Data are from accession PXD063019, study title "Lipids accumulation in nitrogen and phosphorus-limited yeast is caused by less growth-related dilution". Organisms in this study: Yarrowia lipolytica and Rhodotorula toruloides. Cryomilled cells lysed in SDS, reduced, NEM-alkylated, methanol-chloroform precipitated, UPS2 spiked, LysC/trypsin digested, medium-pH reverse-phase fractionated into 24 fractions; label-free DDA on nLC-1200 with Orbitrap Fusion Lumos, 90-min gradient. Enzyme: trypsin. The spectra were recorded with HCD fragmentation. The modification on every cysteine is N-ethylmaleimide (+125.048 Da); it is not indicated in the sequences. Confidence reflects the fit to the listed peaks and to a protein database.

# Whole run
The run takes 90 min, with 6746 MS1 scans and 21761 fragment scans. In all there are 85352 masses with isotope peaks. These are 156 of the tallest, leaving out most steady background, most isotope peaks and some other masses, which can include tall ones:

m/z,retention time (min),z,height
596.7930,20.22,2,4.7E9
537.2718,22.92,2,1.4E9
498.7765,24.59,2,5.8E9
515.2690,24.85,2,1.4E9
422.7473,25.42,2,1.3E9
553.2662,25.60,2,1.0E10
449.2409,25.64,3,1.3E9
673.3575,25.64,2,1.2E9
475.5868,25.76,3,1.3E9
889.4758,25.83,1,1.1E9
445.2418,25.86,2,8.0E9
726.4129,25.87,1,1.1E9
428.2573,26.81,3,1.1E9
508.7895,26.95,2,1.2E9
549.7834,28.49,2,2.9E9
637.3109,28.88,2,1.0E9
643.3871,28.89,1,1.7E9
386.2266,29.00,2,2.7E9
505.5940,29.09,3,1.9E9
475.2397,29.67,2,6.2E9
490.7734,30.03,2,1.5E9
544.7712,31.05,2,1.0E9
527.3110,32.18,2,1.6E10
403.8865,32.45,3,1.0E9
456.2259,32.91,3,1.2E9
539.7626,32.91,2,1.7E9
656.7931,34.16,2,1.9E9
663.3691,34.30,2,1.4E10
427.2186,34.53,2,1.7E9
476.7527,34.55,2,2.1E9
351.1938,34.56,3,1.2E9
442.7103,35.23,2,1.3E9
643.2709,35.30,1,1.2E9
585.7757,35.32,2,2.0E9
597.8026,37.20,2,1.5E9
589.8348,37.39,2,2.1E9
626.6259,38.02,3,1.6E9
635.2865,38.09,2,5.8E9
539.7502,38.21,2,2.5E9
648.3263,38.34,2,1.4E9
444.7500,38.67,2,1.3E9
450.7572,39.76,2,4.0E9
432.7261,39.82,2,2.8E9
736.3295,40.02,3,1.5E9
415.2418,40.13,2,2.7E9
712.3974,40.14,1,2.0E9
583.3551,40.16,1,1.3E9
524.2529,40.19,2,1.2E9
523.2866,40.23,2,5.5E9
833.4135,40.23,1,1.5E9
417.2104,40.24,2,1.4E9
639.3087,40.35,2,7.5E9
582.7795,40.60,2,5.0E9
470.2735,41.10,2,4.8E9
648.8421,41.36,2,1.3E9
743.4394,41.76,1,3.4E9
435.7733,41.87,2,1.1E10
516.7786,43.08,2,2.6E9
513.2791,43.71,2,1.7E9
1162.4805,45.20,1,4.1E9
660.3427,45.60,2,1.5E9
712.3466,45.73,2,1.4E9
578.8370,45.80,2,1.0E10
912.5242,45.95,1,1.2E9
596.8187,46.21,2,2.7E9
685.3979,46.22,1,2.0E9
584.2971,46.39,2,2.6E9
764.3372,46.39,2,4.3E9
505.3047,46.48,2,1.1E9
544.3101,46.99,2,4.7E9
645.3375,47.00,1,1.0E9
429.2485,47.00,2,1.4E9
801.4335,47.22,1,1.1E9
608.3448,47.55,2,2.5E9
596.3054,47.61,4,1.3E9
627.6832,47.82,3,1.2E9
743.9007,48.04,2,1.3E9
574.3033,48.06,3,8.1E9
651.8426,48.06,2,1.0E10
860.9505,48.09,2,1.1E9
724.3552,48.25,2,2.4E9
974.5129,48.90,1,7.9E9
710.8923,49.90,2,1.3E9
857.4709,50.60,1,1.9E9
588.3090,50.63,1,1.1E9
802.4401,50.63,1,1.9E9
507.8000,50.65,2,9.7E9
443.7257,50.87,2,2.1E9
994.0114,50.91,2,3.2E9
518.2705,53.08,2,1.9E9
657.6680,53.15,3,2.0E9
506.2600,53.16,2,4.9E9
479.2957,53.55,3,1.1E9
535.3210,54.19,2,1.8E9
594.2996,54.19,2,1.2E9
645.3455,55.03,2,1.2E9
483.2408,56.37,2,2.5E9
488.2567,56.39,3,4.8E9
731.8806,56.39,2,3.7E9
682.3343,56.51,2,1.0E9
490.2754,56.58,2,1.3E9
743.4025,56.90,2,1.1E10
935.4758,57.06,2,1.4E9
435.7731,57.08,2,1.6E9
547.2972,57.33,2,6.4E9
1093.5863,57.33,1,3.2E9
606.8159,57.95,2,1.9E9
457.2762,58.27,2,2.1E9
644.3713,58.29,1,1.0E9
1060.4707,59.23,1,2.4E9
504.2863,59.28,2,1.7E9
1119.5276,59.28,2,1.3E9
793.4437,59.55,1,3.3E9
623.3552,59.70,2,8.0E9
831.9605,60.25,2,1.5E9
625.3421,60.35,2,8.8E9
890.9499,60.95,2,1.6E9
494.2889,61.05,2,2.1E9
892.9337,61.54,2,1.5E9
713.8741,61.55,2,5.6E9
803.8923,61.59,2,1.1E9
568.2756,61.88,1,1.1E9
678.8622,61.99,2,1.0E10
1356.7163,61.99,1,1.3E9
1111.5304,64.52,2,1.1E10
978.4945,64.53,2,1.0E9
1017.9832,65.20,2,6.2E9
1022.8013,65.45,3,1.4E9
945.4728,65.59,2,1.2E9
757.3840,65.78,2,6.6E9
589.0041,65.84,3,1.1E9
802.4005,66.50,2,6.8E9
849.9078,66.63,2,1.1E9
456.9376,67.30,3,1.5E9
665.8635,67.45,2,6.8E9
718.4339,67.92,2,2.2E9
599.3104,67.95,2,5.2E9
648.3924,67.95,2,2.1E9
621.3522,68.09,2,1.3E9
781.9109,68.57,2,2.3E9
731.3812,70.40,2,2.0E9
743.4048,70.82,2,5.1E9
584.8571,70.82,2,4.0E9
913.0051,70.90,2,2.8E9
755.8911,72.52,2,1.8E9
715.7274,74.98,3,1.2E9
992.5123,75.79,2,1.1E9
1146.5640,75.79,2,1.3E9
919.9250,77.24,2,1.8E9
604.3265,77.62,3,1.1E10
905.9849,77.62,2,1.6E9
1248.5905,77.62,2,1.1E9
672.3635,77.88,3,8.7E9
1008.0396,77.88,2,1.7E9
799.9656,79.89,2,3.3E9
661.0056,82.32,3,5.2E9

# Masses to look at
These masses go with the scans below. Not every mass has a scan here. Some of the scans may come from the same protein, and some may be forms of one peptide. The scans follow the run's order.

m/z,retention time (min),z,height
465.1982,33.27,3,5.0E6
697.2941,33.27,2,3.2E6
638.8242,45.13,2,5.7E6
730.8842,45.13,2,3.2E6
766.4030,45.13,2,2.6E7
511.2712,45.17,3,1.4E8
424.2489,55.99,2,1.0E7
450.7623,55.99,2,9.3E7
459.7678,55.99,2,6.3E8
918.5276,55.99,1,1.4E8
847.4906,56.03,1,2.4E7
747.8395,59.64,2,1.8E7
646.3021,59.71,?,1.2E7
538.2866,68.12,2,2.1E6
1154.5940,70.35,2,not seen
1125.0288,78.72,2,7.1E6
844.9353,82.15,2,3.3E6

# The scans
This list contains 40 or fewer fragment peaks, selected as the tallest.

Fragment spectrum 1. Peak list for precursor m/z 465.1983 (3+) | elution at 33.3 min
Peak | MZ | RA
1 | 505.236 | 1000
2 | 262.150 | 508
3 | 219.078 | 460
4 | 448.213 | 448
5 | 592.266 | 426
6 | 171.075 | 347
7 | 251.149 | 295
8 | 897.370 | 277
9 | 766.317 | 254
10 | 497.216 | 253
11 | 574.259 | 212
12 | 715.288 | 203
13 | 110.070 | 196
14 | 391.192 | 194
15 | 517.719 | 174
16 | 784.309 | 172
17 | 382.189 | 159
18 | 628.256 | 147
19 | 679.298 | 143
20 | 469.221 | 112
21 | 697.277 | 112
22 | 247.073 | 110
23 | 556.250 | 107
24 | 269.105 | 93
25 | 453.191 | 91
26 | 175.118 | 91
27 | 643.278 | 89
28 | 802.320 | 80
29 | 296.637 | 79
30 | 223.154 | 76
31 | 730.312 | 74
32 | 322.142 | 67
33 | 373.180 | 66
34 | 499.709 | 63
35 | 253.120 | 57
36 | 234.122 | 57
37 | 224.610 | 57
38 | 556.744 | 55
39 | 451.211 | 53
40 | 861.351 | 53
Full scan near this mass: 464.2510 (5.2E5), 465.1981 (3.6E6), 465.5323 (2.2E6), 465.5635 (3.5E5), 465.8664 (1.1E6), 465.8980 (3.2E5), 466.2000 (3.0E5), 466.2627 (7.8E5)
Proposed sequence: DMLHMSSSGGESR - high
Source protein: BY PROTMAP: gi|472586646|gb|EMS24165.1| arrestin/PY protein 1 [Rhodosporidium toruloides NP11] gi|647398058|emb|CDR41665.1| RHTO0S06e03994g1_1 [Rhodosporidium toruloides] (FGENESH: predicted gene_3.343, A0A0K3CFP9)
Annotated peaks: 110.070 = immonium H, 175.118 = y1, 219.078 = a2, 223.154 = int(LH-CO), 224.610 = y4^2+, 247.073 = b2, 251.149 = int(LH), 253.120 = y5^2+, 262.150 = y2, 269.105 = int(HM), 296.637 = y6^2+, 373.180 = y3-H2O, 382.189 = int(MLH), 391.192 = y3, 448.213 = y4, 469.221 = a4, 497.216 = b4, 505.236 = y5, 517.719 = y10^2+, 574.259 = y11^2+, 592.266 = y6, 628.256 = b5, 679.298 = y7, 697.277 = b6-H2O, 715.288 = b6, 784.309 = b7-H2O, 802.320 = b7, 897.370 = y9

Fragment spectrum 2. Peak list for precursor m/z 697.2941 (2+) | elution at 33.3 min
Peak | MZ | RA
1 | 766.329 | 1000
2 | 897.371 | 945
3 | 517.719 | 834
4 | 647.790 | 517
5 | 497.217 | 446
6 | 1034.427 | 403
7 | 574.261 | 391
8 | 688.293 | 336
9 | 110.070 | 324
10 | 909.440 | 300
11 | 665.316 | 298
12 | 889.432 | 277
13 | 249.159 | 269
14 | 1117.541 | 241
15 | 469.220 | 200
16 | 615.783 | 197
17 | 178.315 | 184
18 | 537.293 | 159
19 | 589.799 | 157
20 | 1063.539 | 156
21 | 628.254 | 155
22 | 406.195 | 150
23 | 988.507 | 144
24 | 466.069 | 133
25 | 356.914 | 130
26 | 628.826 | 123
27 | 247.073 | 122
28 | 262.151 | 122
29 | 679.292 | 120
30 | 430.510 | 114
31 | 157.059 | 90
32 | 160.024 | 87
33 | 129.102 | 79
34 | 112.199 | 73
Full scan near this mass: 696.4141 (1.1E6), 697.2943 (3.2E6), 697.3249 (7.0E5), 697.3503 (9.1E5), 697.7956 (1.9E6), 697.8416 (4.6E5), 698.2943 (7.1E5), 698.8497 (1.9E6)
The same neutral mass as scan 1, in a different charge state and at about the same time. Recurring here: that scan's b2, b4, b5, y2, y7, y9, y10^2+ and y11^2+.
Proposed sequence: DMLHMSSSGGESR - high
Source protein: BY PROTMAP: gi|472586646|gb|EMS24165.1| arrestin/PY protein 1 [Rhodosporidium toruloides NP11] gi|647398058|emb|CDR41665.1| RHTO0S06e03994g1_1 [Rhodosporidium toruloides] (FGENESH: predicted gene_3.343, A0A0K3CFP9)
Annotated peaks: 110.070 = immonium H, 247.073 = b2, 262.151 = y2, 469.220 = a4, 497.217 = b4, 517.719 = y10^2+, 574.261 = y11^2+, 628.254 = b5, 679.292 = y7, 688.293 = prec-H2O^2+, 766.329 = y8, 897.371 = y9, 1034.427 = y10

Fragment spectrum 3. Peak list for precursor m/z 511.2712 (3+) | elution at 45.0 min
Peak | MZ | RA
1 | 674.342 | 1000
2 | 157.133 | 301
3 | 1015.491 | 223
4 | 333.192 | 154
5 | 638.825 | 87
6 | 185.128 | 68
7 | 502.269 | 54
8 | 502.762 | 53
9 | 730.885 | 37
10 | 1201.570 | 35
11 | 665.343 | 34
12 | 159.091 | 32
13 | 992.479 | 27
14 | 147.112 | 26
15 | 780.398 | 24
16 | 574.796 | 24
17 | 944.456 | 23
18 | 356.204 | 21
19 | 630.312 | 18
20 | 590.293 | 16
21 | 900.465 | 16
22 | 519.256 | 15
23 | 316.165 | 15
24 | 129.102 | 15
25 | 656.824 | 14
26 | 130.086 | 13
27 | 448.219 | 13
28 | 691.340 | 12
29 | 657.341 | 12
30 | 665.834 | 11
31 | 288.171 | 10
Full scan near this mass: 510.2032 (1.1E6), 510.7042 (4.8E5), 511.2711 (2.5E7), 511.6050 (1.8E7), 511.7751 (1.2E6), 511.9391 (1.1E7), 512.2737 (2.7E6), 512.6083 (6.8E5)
Proposed sequence: AIAQRPGFTAADWK - fairly high; else ALAQRPGFTAADWK - very low
Source protein: BY PROTMAP: gi|472586646|gb|EMS24165.1| arrestin/PY protein 1 [Rhodosporidium toruloides NP11] gi|647398058|emb|CDR41665.1| RHTO0S06e03994g1_1 [Rhodosporidium toruloides] (FGENESH: predicted gene_3.343, A0A0K3CFP9)
Annotated peaks for the leading candidate: 129.102 = y1-H2O, 130.086 = y1-NH3, 147.112 = y1, 157.133 = a2, 159.091 = immonium W, 185.128 = b2, 316.165 = y2-NH3, 333.192 = y2, 356.204 = int(AQR), 448.219 = y3, 519.256 = y4, 574.796 = y10^2+, 590.293 = y5, 630.312 = y11-NH3^2+, 638.825 = y11^2+, 665.343 = y12-H2O^2+, 665.834 = y12-NH3^2+, 674.342 = y12^2+, 691.340 = y6, 730.885 = y13^2+, 992.479 = y9

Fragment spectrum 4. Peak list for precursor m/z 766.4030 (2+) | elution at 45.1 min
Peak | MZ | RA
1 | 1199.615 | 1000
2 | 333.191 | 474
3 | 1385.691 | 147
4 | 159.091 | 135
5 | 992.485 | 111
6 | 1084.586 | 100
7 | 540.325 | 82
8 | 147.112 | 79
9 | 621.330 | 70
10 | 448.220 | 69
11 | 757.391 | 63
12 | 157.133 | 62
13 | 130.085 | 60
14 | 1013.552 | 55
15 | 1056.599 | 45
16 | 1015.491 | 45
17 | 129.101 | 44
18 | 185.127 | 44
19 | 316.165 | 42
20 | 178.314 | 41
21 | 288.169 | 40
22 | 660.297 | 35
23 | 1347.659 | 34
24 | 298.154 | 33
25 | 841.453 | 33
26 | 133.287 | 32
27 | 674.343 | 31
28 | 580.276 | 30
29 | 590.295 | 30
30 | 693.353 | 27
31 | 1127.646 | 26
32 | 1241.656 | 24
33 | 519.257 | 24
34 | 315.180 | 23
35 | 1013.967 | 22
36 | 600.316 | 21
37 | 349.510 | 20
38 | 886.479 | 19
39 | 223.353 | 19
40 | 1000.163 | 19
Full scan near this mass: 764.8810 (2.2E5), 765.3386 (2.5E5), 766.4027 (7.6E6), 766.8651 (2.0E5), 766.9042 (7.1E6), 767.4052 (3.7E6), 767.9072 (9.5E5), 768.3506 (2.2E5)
Same neutral mass as scan 3, in a different charge state and at about the same time. The peaks in common include that scan's b2, y1, y2, y3, y4, y5, y9 and y12^2+.
Proposed sequence: AIAQRPGFTAADWK - fairly high; else ALAQRPGFTAADWK - very low
Source protein: BY PROTMAP: gi|472586646|gb|EMS24165.1| arrestin/PY protein 1 [Rhodosporidium toruloides NP11] gi|647398058|emb|CDR41665.1| RHTO0S06e03994g1_1 [Rhodosporidium toruloides] (FGENESH: predicted gene_3.343, A0A0K3CFP9)
Annotated peaks for the leading candidate: 129.101 = y1-H2O, 130.085 = y1-NH3, 147.112 = y1, 157.133 = a2, 159.091 = immonium W, 185.127 = b2, 315.180 = y2-H2O, 316.165 = y2-NH3, 333.191 = y2, 448.220 = y3, 519.257 = y4, 540.325 = b5, 590.295 = y5, 600.316 = b12^2+, 674.343 = y12^2+, 693.353 = b13^2+, 757.391 = prec-H2O^2+, 841.453 = b8, 992.485 = y9, 1013.552 = b10, 1056.599 = a11, 1084.586 = b11, 1199.615 = b12, 1347.659 = y12, 1385.691 = b13

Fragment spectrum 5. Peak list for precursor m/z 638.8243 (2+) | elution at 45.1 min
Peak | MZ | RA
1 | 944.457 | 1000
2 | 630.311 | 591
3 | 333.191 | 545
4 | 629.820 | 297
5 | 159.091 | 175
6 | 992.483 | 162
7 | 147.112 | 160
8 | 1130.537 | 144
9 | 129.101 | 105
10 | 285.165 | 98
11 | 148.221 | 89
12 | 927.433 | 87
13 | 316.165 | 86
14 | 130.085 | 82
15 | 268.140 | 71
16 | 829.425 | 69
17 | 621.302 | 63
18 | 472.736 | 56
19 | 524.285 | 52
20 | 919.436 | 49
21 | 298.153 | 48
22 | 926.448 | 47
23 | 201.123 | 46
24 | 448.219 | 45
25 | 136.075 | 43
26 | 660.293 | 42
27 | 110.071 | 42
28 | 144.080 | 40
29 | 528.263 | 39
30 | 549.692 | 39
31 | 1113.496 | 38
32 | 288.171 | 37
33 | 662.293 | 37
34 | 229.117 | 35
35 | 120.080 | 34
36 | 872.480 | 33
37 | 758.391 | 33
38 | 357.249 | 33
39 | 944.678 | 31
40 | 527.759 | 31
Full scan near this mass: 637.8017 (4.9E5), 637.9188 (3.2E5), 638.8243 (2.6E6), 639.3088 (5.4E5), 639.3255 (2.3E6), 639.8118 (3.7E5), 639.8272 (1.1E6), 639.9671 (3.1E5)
Compared with scan 4, this peptide measures about 255.16 Da lighter. The two peak together, so the shorter may have broken off the longer in the ion source. Recurring here: scan 4's y1, y2, y3 and y9. Shifted by that mass, divided by the ion's charge: scan 4's b5 to 285.165 (b2 here), b10 to 758.391 (b7 here), b11 to 829.425 (b8 here), b12 to 944.457 (b9 here), b12^2+ to 472.736 (b9^2+ here).
Proposed sequence: QRPGFTAADWK - high
Source protein: BY PROTMAP: gi|472586646|gb|EMS24165.1| arrestin/PY protein 1 [Rhodosporidium toruloides NP11] gi|647398058|emb|CDR41665.1| RHTO0S06e03994g1_1 [Rhodosporidium toruloides] (FGENESH: predicted gene_3.343, A0A0K3CFP9)
Annotated peaks: 120.080 = immonium F, 129.101 = y1-H2O, 130.085 = y1-NH3, 147.112 = y1, 159.091 = immonium W, 268.140 = b2-NH3, 285.165 = b2, 316.165 = y2-NH3, 333.191 = y2, 448.219 = y3, 472.736 = b9^2+, 629.820 = prec-H2O^2+, 630.311 = prec-NH3^2+, 758.391 = b7, 829.425 = b8, 926.448 = b9-H2O, 927.433 = b9-NH3, 944.457 = b9, 992.483 = y9, 1113.496 = b10-NH3, 1130.537 = b10

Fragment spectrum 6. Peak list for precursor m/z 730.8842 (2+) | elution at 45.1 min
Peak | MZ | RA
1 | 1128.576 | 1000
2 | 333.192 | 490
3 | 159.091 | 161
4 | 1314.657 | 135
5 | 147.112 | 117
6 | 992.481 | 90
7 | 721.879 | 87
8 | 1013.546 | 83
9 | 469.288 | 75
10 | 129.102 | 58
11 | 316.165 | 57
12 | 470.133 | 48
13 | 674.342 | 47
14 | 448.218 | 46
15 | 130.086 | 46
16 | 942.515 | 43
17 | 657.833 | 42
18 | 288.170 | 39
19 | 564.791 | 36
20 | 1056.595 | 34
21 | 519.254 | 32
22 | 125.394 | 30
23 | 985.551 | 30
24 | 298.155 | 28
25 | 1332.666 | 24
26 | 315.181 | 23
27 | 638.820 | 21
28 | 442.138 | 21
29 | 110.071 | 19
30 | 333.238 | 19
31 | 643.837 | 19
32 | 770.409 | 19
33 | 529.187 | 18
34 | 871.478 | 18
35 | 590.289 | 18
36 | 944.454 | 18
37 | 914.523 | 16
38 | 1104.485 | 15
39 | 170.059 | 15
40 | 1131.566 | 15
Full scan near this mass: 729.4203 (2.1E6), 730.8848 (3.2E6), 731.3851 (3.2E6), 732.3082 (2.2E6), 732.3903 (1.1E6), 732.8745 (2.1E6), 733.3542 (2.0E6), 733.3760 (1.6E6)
Compared with scan 4, this peptide measures about 71.04 Da lighter. The two peak together, so the shorter may have broken off the longer in the ion source. Recurring here: that scan's y1, y2, y3, y4, y5, y9 and y12^2+. Moved by the same mass, divided by the ion's charge: that scan's b5 to 469.288 (b4 here), b10 to 942.515 (b9 here), b11 to 1013.546 (b10 here), b12 to 1128.576 (b11 here), b12^2+ to 564.791 (b11^2+ here).
Proposed sequence: IAQRPGFTAADWK - medium; else LAQRPGFTAADWK - very low
Source protein: BY PROTMAP: gi|472586646|gb|EMS24165.1| arrestin/PY protein 1 [Rhodosporidium toruloides NP11] gi|647398058|emb|CDR41665.1| RHTO0S06e03994g1_1 [Rhodosporidium toruloides] (FGENESH: predicted gene_3.343, A0A0K3CFP9)
Annotated peaks for the leading candidate: 129.102 = y1-H2O, 130.086 = y1-NH3, 147.112 = y1, 159.091 = immonium W, 315.181 = y2-H2O, 316.165 = y2-NH3, 333.192 = y2, 448.218 = y3, 469.288 = b4, 519.254 = y4, 564.791 = b11^2+, 590.289 = y5, 638.820 = y11^2+, 657.833 = b12^2+, 674.342 = y12^2+, 721.879 = prec-H2O^2+, 871.478 = b8, 914.523 = a9, 942.515 = b9, 985.551 = a10, 992.481 = y9, 1013.546 = b10, 1128.576 = b11, 1131.566 = y10-NH3, 1314.657 = b12

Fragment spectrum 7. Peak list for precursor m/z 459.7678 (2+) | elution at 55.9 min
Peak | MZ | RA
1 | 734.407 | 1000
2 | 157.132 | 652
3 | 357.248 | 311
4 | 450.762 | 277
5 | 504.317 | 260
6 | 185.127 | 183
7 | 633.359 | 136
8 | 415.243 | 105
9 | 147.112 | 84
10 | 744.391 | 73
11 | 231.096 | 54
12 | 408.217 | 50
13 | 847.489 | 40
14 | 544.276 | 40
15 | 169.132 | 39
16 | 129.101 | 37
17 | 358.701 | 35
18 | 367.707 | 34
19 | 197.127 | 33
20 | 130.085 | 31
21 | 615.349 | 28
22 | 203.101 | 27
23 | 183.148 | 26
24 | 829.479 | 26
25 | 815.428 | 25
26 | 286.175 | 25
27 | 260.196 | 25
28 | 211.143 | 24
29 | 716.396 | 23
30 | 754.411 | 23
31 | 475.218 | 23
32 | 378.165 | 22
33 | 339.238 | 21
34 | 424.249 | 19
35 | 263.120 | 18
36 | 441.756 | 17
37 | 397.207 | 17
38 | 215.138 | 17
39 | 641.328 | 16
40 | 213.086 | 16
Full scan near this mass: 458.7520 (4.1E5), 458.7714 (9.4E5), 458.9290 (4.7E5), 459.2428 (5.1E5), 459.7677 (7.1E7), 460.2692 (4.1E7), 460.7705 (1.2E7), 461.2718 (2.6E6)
Proposed sequence: ALTEFPLK - high
Source protein: BY PROTMAP: gi|472588379|gb|EMS25851.1| D-3-phosphoglycerate dehydrogenase [Rhodosporidium toruloides NP11] gi|647396169|emb|CDR38192.1| RHTO0S03e05512g1_1 [Rhodosporidium toruloides] (FGENESH: predicted gene_1.640, A0A0K3C567)
Annotated peaks: 129.101 = y1-H2O, 130.085 = y1-NH3, 147.112 = y1, 157.132 = a2, 183.148 = int(PL-CO), 185.127 = b2, 197.127 = int(LT-H2O), 203.101 = int(TE-CO), 211.143 = int(PL), 213.086 = int(TE-H2O), 215.138 = int(LT), 231.096 = int(TE), 260.196 = y2, 286.175 = b3, 339.238 = y3-H2O, 357.248 = y3, 358.701 = y6-H2O^2+, 367.707 = y6^2+, 378.165 = int(TEF), 397.207 = b4-H2O, 415.243 = y7-H2O^2+, 424.249 = y7^2+, 450.762 = prec-H2O^2+, 475.218 = int(TEFP), 504.317 = y4, 544.276 = b5-H2O, 615.349 = y5-H2O, 633.359 = y5, 641.328 = b6-H2O, 716.396 = y6-H2O, 734.407 = y6, 754.411 = b7-H2O, 829.479 = y7-H2O, 847.489 = y7

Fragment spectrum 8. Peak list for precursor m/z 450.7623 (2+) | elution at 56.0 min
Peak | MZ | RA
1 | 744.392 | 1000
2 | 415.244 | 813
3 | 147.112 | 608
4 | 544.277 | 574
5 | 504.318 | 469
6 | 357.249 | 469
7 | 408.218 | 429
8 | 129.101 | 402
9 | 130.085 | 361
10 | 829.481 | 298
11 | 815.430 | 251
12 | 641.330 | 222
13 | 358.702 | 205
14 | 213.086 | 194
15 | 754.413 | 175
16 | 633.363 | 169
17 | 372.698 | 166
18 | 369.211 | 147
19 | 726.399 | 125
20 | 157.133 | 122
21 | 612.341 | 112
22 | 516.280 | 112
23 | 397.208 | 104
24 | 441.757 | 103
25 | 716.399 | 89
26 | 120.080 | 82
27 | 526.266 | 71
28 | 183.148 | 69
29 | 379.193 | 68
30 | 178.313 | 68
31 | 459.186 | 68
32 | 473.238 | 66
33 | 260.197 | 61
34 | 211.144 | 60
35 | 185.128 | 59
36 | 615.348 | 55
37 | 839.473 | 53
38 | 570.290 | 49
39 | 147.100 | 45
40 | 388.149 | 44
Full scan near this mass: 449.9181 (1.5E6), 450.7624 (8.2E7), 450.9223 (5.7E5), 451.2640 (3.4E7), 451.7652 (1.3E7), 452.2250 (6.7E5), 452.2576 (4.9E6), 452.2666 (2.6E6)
Relative to scan 7, this peptide measures about 18.01 Da lighter. Shared peaks include scan 7's b2, y1, y2, y3, y4 and y5. Shifted by that mass, divided by the ion's charge: that scan's y6 to 716.399, y6^2+ to 358.702, y7 to 829.481, y7^2+ to 415.244.
Proposed sequence: ALT[Dehydrated]EFPLK - fairly high
Source protein: BY PROTMAP: gi|472588379|gb|EMS25851.1| D-3-phosphoglycerate dehydrogenase [Rhodosporidium toruloides NP11] gi|647396169|emb|CDR38192.1| RHTO0S03e05512g1_1 [Rhodosporidium toruloides] (FGENESH: predicted gene_1.640, A0A0K3C567)
Annotated peaks: 120.080 = immonium F, 129.101 = y1-H2O, 130.085 = y1-NH3, 147.112 = y1, 157.133 = a2, 183.148 = int(PL-CO), 185.128 = b2, 211.144 = int(PL), 213.086 = int(T[Dehydrated]E), 260.197 = y2, 357.249 = y3, 358.702 = y6^2+, 369.211 = a4, 379.193 = b4-H2O, 397.208 = b4, 415.244 = y7^2+, 441.757 = prec-H2O^2+, 473.238 = int(LT[Dehydrated]EF), 504.318 = y4, 516.280 = a5, 526.266 = b5-H2O, 544.277 = b5, 615.348 = y5-H2O, 633.363 = y5, 641.330 = b6, 716.399 = y6, 754.413 = b7, 829.481 = y7

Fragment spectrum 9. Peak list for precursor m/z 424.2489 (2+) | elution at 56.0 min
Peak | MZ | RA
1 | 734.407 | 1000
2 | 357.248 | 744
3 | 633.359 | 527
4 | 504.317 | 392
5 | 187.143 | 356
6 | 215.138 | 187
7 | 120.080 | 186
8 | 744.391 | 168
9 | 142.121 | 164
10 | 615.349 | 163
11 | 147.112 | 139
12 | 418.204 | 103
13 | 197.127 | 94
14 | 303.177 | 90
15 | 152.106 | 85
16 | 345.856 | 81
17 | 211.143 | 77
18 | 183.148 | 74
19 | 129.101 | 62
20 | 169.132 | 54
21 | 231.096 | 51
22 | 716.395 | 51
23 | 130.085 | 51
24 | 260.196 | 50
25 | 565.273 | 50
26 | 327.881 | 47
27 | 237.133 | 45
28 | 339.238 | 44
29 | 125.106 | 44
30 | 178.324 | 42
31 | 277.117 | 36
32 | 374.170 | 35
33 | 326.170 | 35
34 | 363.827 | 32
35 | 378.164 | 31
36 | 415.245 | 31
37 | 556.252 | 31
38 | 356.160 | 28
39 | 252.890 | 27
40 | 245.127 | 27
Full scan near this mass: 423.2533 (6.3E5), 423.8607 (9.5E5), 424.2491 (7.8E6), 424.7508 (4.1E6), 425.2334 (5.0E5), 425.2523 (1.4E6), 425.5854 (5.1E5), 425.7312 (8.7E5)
Compared with scan 7, this peptide measures about 71.04 Da lighter. The two peak together, so the shorter may have broken off the longer in the ion source. The peaks in common include scan 7's y1, y2, y3, y4, y5 and y6. Shifted by that mass: scan 7's b3 to 215.138 (b2 here).
Proposed sequence: LTEFPLK - high
Source protein: BY PROTMAP: gi|472588379|gb|EMS25851.1| D-3-phosphoglycerate dehydrogenase [Rhodosporidium toruloides NP11] gi|647396169|emb|CDR38192.1| RHTO0S03e05512g1_1 [Rhodosporidium toruloides] (FGENESH: predicted gene_1.640, A0A0K3C567)
Annotated peaks: 120.080 = immonium F, 129.101 = y1-H2O, 130.085 = y1-NH3, 147.112 = y1, 183.148 = int(PL-CO), 187.143 = a2, 197.127 = b2-H2O, 211.143 = int(PL), 215.138 = b2, 231.096 = int(TE), 245.127 = int(FP), 260.196 = y2, 277.117 = int(EF), 326.170 = b3-H2O, 339.238 = y3-H2O, 356.160 = int(EFP-H2O), 357.248 = y3, 374.170 = int(EFP), 378.164 = int(TEF), 415.245 = prec-H2O^2+, 504.317 = y4, 615.349 = y5-H2O, 633.359 = y5, 716.395 = y6-H2O, 734.407 = y6

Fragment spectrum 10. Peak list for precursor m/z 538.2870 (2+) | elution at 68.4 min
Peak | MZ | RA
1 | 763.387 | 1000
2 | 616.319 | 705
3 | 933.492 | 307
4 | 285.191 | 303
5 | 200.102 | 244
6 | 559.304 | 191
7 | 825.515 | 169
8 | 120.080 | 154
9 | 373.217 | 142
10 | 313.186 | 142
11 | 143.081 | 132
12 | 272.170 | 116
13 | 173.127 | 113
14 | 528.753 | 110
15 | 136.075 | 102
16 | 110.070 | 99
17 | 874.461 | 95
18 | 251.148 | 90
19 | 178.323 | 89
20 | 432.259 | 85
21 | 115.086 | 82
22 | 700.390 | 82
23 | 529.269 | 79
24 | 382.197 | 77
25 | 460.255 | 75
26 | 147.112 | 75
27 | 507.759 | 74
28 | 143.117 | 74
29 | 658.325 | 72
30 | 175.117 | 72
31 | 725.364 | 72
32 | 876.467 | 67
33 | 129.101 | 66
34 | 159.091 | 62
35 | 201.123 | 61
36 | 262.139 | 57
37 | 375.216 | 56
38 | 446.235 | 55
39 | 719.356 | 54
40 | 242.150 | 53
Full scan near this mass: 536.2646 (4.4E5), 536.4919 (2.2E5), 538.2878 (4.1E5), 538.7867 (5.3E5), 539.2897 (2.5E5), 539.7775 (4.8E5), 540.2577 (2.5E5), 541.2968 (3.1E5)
Proposed sequence: AAGLFGWTPR - high
Source protein: Laccase (AAT19DRAFT_9364, A0A2T0A206)
Annotated peaks: 115.086 = a2, 120.080 = immonium F, 143.081 = b2, 159.091 = immonium W, 175.117 = y1, 200.102 = b3, 242.150 = int(AGL), 272.170 = y2, 285.191 = a4, 313.186 = b4, 373.217 = y3, 382.197 = y6^2+, 432.259 = a5, 460.255 = b5, 616.319 = y5, 763.387 = y6, 876.467 = y7, 933.492 = y8

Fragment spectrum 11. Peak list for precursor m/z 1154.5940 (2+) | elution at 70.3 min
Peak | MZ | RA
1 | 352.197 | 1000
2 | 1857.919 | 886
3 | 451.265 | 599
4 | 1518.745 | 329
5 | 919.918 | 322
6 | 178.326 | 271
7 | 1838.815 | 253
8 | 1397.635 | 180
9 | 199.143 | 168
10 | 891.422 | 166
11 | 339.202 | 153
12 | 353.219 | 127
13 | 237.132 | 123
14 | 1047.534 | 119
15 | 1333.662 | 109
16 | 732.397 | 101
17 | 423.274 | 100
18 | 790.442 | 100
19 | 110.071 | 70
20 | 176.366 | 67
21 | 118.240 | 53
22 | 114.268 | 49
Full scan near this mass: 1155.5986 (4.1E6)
Proposed sequence: TLHVPELPETTNMIGAEQISK - fairly high
Source protein: BY PROTMAP: gi|472588379|gb|EMS25851.1| D-3-phosphoglycerate dehydrogenase [Rhodosporidium toruloides NP11] gi|647396169|emb|CDR38192.1| RHTO0S03e05512g1_1 [Rhodosporidium toruloides] (FGENESH: predicted gene_1.640, A0A0K3C567)
Annotated peaks: 110.071 = immonium H, 237.132 = int(HV), 352.197 = b3, 451.265 = b4, 790.442 = b7, 1047.534 = y19^2+, 1518.745 = y14, 1857.919 = y17

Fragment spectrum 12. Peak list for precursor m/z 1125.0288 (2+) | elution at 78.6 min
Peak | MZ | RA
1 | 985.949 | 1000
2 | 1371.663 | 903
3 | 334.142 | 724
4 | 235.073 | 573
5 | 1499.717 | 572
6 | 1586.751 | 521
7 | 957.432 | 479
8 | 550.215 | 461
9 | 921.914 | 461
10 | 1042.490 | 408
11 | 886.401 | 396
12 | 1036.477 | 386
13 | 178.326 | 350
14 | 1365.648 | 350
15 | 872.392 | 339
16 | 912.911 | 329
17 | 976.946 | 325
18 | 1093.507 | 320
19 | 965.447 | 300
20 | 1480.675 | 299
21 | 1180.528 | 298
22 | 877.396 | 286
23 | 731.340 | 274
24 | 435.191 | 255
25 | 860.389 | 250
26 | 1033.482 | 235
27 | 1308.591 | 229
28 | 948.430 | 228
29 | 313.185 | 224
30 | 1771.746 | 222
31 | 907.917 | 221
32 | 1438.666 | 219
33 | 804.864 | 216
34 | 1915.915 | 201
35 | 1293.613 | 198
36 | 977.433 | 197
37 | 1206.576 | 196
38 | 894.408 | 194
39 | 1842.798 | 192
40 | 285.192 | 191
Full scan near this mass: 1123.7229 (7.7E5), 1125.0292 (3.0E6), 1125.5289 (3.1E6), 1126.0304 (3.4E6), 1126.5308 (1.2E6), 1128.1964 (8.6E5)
Proposed sequence: M[Oxidation]SVTDLSGAPHGPVDQYAAGLF - high
Source protein: Laccase (AAT19DRAFT_9364, A0A2T0A206)
Annotated peaks: 235.073 = b2, 313.185 = int(AAGL), 334.142 = b3, 435.191 = b4, 550.215 = b5, 804.864 = b16^2+, 860.389 = b9-H2O, 877.396 = b17-H2O^2+, 886.401 = b17^2+, 912.911 = b18-H2O^2+, 921.914 = b18^2+, 948.430 = b19-H2O^2+, 957.432 = b19^2+, 976.946 = b20-H2O^2+, 977.433 = b20-NH3^2+, 985.949 = b20^2+, 1033.482 = b21-H2O^2+, 1042.490 = b21^2+, 1365.648 = b14, 1371.663 = y13, 1480.675 = b15, 1499.717 = y15, 1586.751 = y16, 1842.798 = b18, 1915.915 = y19

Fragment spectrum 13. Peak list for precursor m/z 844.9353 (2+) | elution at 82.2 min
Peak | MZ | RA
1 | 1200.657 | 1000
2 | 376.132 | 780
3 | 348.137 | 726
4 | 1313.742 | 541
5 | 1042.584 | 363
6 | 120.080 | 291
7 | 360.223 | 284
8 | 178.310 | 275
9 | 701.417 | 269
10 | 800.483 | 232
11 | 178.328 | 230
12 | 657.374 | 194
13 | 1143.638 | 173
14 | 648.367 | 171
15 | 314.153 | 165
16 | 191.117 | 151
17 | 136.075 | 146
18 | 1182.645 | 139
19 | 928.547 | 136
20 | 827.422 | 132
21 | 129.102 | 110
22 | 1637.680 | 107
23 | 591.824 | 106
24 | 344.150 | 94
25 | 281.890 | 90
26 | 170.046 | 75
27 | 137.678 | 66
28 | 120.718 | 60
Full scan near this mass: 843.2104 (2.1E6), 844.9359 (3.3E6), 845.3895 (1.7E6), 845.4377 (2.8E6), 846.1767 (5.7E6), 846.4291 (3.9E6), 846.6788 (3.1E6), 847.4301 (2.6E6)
Proposed sequence: FCIGTNQVDLLAAAK - high
Source protein: BY PROTMAP: gi|472588379|gb|EMS25851.1| D-3-phosphoglycerate dehydrogenase [Rhodosporidium toruloides NP11] gi|647396169|emb|CDR38192.1| RHTO0S03e05512g1_1 [Rhodosporidium toruloides] (FGENESH: predicted gene_1.640, A0A0K3C567)
Annotated peaks: 120.080 = immonium F, 129.102 = y1-H2O, 348.137 = a2, 360.223 = y4, 376.132 = b2, 591.824 = y12-H2O^2+, 648.367 = y13-H2O^2+, 657.374 = y13^2+, 701.417 = y7, 800.483 = y8, 928.547 = y9, 1042.584 = y10, 1143.638 = y11, 1182.645 = y12-H2O, 1200.657 = y12, 1313.742 = y13

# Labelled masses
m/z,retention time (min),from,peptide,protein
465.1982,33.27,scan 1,DMLHMSSSGGESR,BY PROTMAP: gi|472586646|gb|EMS24165.1| arrestin/PY protein 1 [Rhodosporidium toruloides NP11] gi|647398058|emb|CDR41665.1| RHTO0S06e03994g1_1 [Rhodosporidium toruloides] (A0A0K3CFP9)
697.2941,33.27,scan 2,DMLHMSSSGGESR,BY PROTMAP: gi|472586646|gb|EMS24165.1| arrestin/PY protein 1 [Rhodosporidium toruloides NP11] gi|647398058|emb|CDR41665.1| RHTO0S06e03994g1_1 [Rhodosporidium toruloides] (A0A0K3CFP9)
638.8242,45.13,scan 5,QRPGFTAADWK,BY PROTMAP: gi|472586646|gb|EMS24165.1| arrestin/PY protein 1 [Rhodosporidium toruloides NP11] gi|647398058|emb|CDR41665.1| RHTO0S06e03994g1_1 [Rhodosporidium toruloides] (A0A0K3CFP9)
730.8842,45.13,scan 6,IAQRPGFTAADWK (I or L uncertain),BY PROTMAP: gi|472586646|gb|EMS24165.1| arrestin/PY protein 1 [Rhodosporidium toruloides NP11] gi|647398058|emb|CDR41665.1| RHTO0S06e03994g1_1 [Rhodosporidium toruloides] (A0A0K3CFP9)
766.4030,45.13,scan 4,AIAQRPGFTAADWK,BY PROTMAP: gi|472586646|gb|EMS24165.1| arrestin/PY protein 1 [Rhodosporidium toruloides NP11] gi|647398058|emb|CDR41665.1| RHTO0S06e03994g1_1 [Rhodosporidium toruloides] (A0A0K3CFP9)
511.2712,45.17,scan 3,AIAQRPGFTAADWK,BY PROTMAP: gi|472586646|gb|EMS24165.1| arrestin/PY protein 1 [Rhodosporidium toruloides NP11] gi|647398058|emb|CDR41665.1| RHTO0S06e03994g1_1 [Rhodosporidium toruloides] (A0A0K3CFP9)
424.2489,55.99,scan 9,LTEFPLK,BY PROTMAP: gi|472588379|gb|EMS25851.1| D-3-phosphoglycerate dehydrogenase [Rhodosporidium toruloides NP11] gi|647396169|emb|CDR38192.1| RHTO0S03e05512g1_1 [Rhodosporidium toruloides] (A0A0K3C567)
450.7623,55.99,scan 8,ALT[Dehydrated]EFPLK,BY PROTMAP: gi|472588379|gb|EMS25851.1| D-3-phosphoglycerate dehydrogenase [Rhodosporidium toruloides NP11] gi|647396169|emb|CDR38192.1| RHTO0S03e05512g1_1 [Rhodosporidium toruloides] (A0A0K3C567)
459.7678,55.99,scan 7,ALTEFPLK,BY PROTMAP: gi|472588379|gb|EMS25851.1| D-3-phosphoglycerate dehydrogenase [Rhodosporidium toruloides NP11] gi|647396169|emb|CDR38192.1| RHTO0S03e05512g1_1 [Rhodosporidium toruloides] (A0A0K3C567)
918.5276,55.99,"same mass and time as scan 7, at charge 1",ALTEFPLK,BY PROTMAP: gi|472588379|gb|EMS25851.1| D-3-phosphoglycerate dehydrogenase [Rhodosporidium toruloides NP11] gi|647396169|emb|CDR38192.1| RHTO0S03e05512g1_1 [Rhodosporidium toruloides] (A0A0K3C567)
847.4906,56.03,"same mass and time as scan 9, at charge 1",LTEFPLK,BY PROTMAP: gi|472588379|gb|EMS25851.1| D-3-phosphoglycerate dehydrogenase [Rhodosporidium toruloides NP11] gi|647396169|emb|CDR38192.1| RHTO0S03e05512g1_1 [Rhodosporidium toruloides] (A0A0K3C567)
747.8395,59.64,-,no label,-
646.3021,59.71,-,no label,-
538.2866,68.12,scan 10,AAGLFGWTPR,Laccase (A0A2T0A206)
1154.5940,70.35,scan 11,TLHVPELPETTNMIGAEQISK,BY PROTMAP: gi|472588379|gb|EMS25851.1| D-3-phosphoglycerate dehydrogenase [Rhodosporidium toruloides NP11] gi|647396169|emb|CDR38192.1| RHTO0S03e05512g1_1 [Rhodosporidium toruloides] (A0A0K3C567)
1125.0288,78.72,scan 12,M[Oxidation]SVTDLSGAPHGPVDQYAAGLF,Laccase (A0A2T0A206)
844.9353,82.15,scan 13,FCIGTNQVDLLAAAK,BY PROTMAP: gi|472588379|gb|EMS25851.1| D-3-phosphoglycerate dehydrogenase [Rhodosporidium toruloides NP11] gi|647396169|emb|CDR38192.1| RHTO0S03e05512g1_1 [Rhodosporidium toruloides] (A0A0K3C567)

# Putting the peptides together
- Scans 1, 2, 3, 4, 5 and 6: 4 peptides of BY PROTMAP: gi|472586646|gb|EMS24165.1| arrestin/PY protein 1 [Rhodosporidium toruloides NP11] gi|647398058|emb|CDR41665.1| RHTO0S06e03994g1_1 [Rhodosporidium toruloides] (FGENESH: predicted gene_3.343, A0A0K3CFP9). These scans cover residues 139-152 and 669-681 of its 915 residues.
- Scans 7, 8, 9, 11 and 13: 4 peptides of BY PROTMAP: gi|472588379|gb|EMS25851.1| D-3-phosphoglycerate dehydrogenase [Rhodosporidium toruloides NP11] gi|647396169|emb|CDR38192.1| RHTO0S03e05512g1_1 [Rhodosporidium toruloides] (FGENESH: predicted gene_1.640, A0A0K3C567). These scans cover residues 63-70, 146-160 and 272-292 of its 483 residues.
- Scans 10 and 12: 2 peptides of Laccase (AAT19DRAFT_9364, A0A2T0A206). These scans cover residues 540-566 of its 633 residues.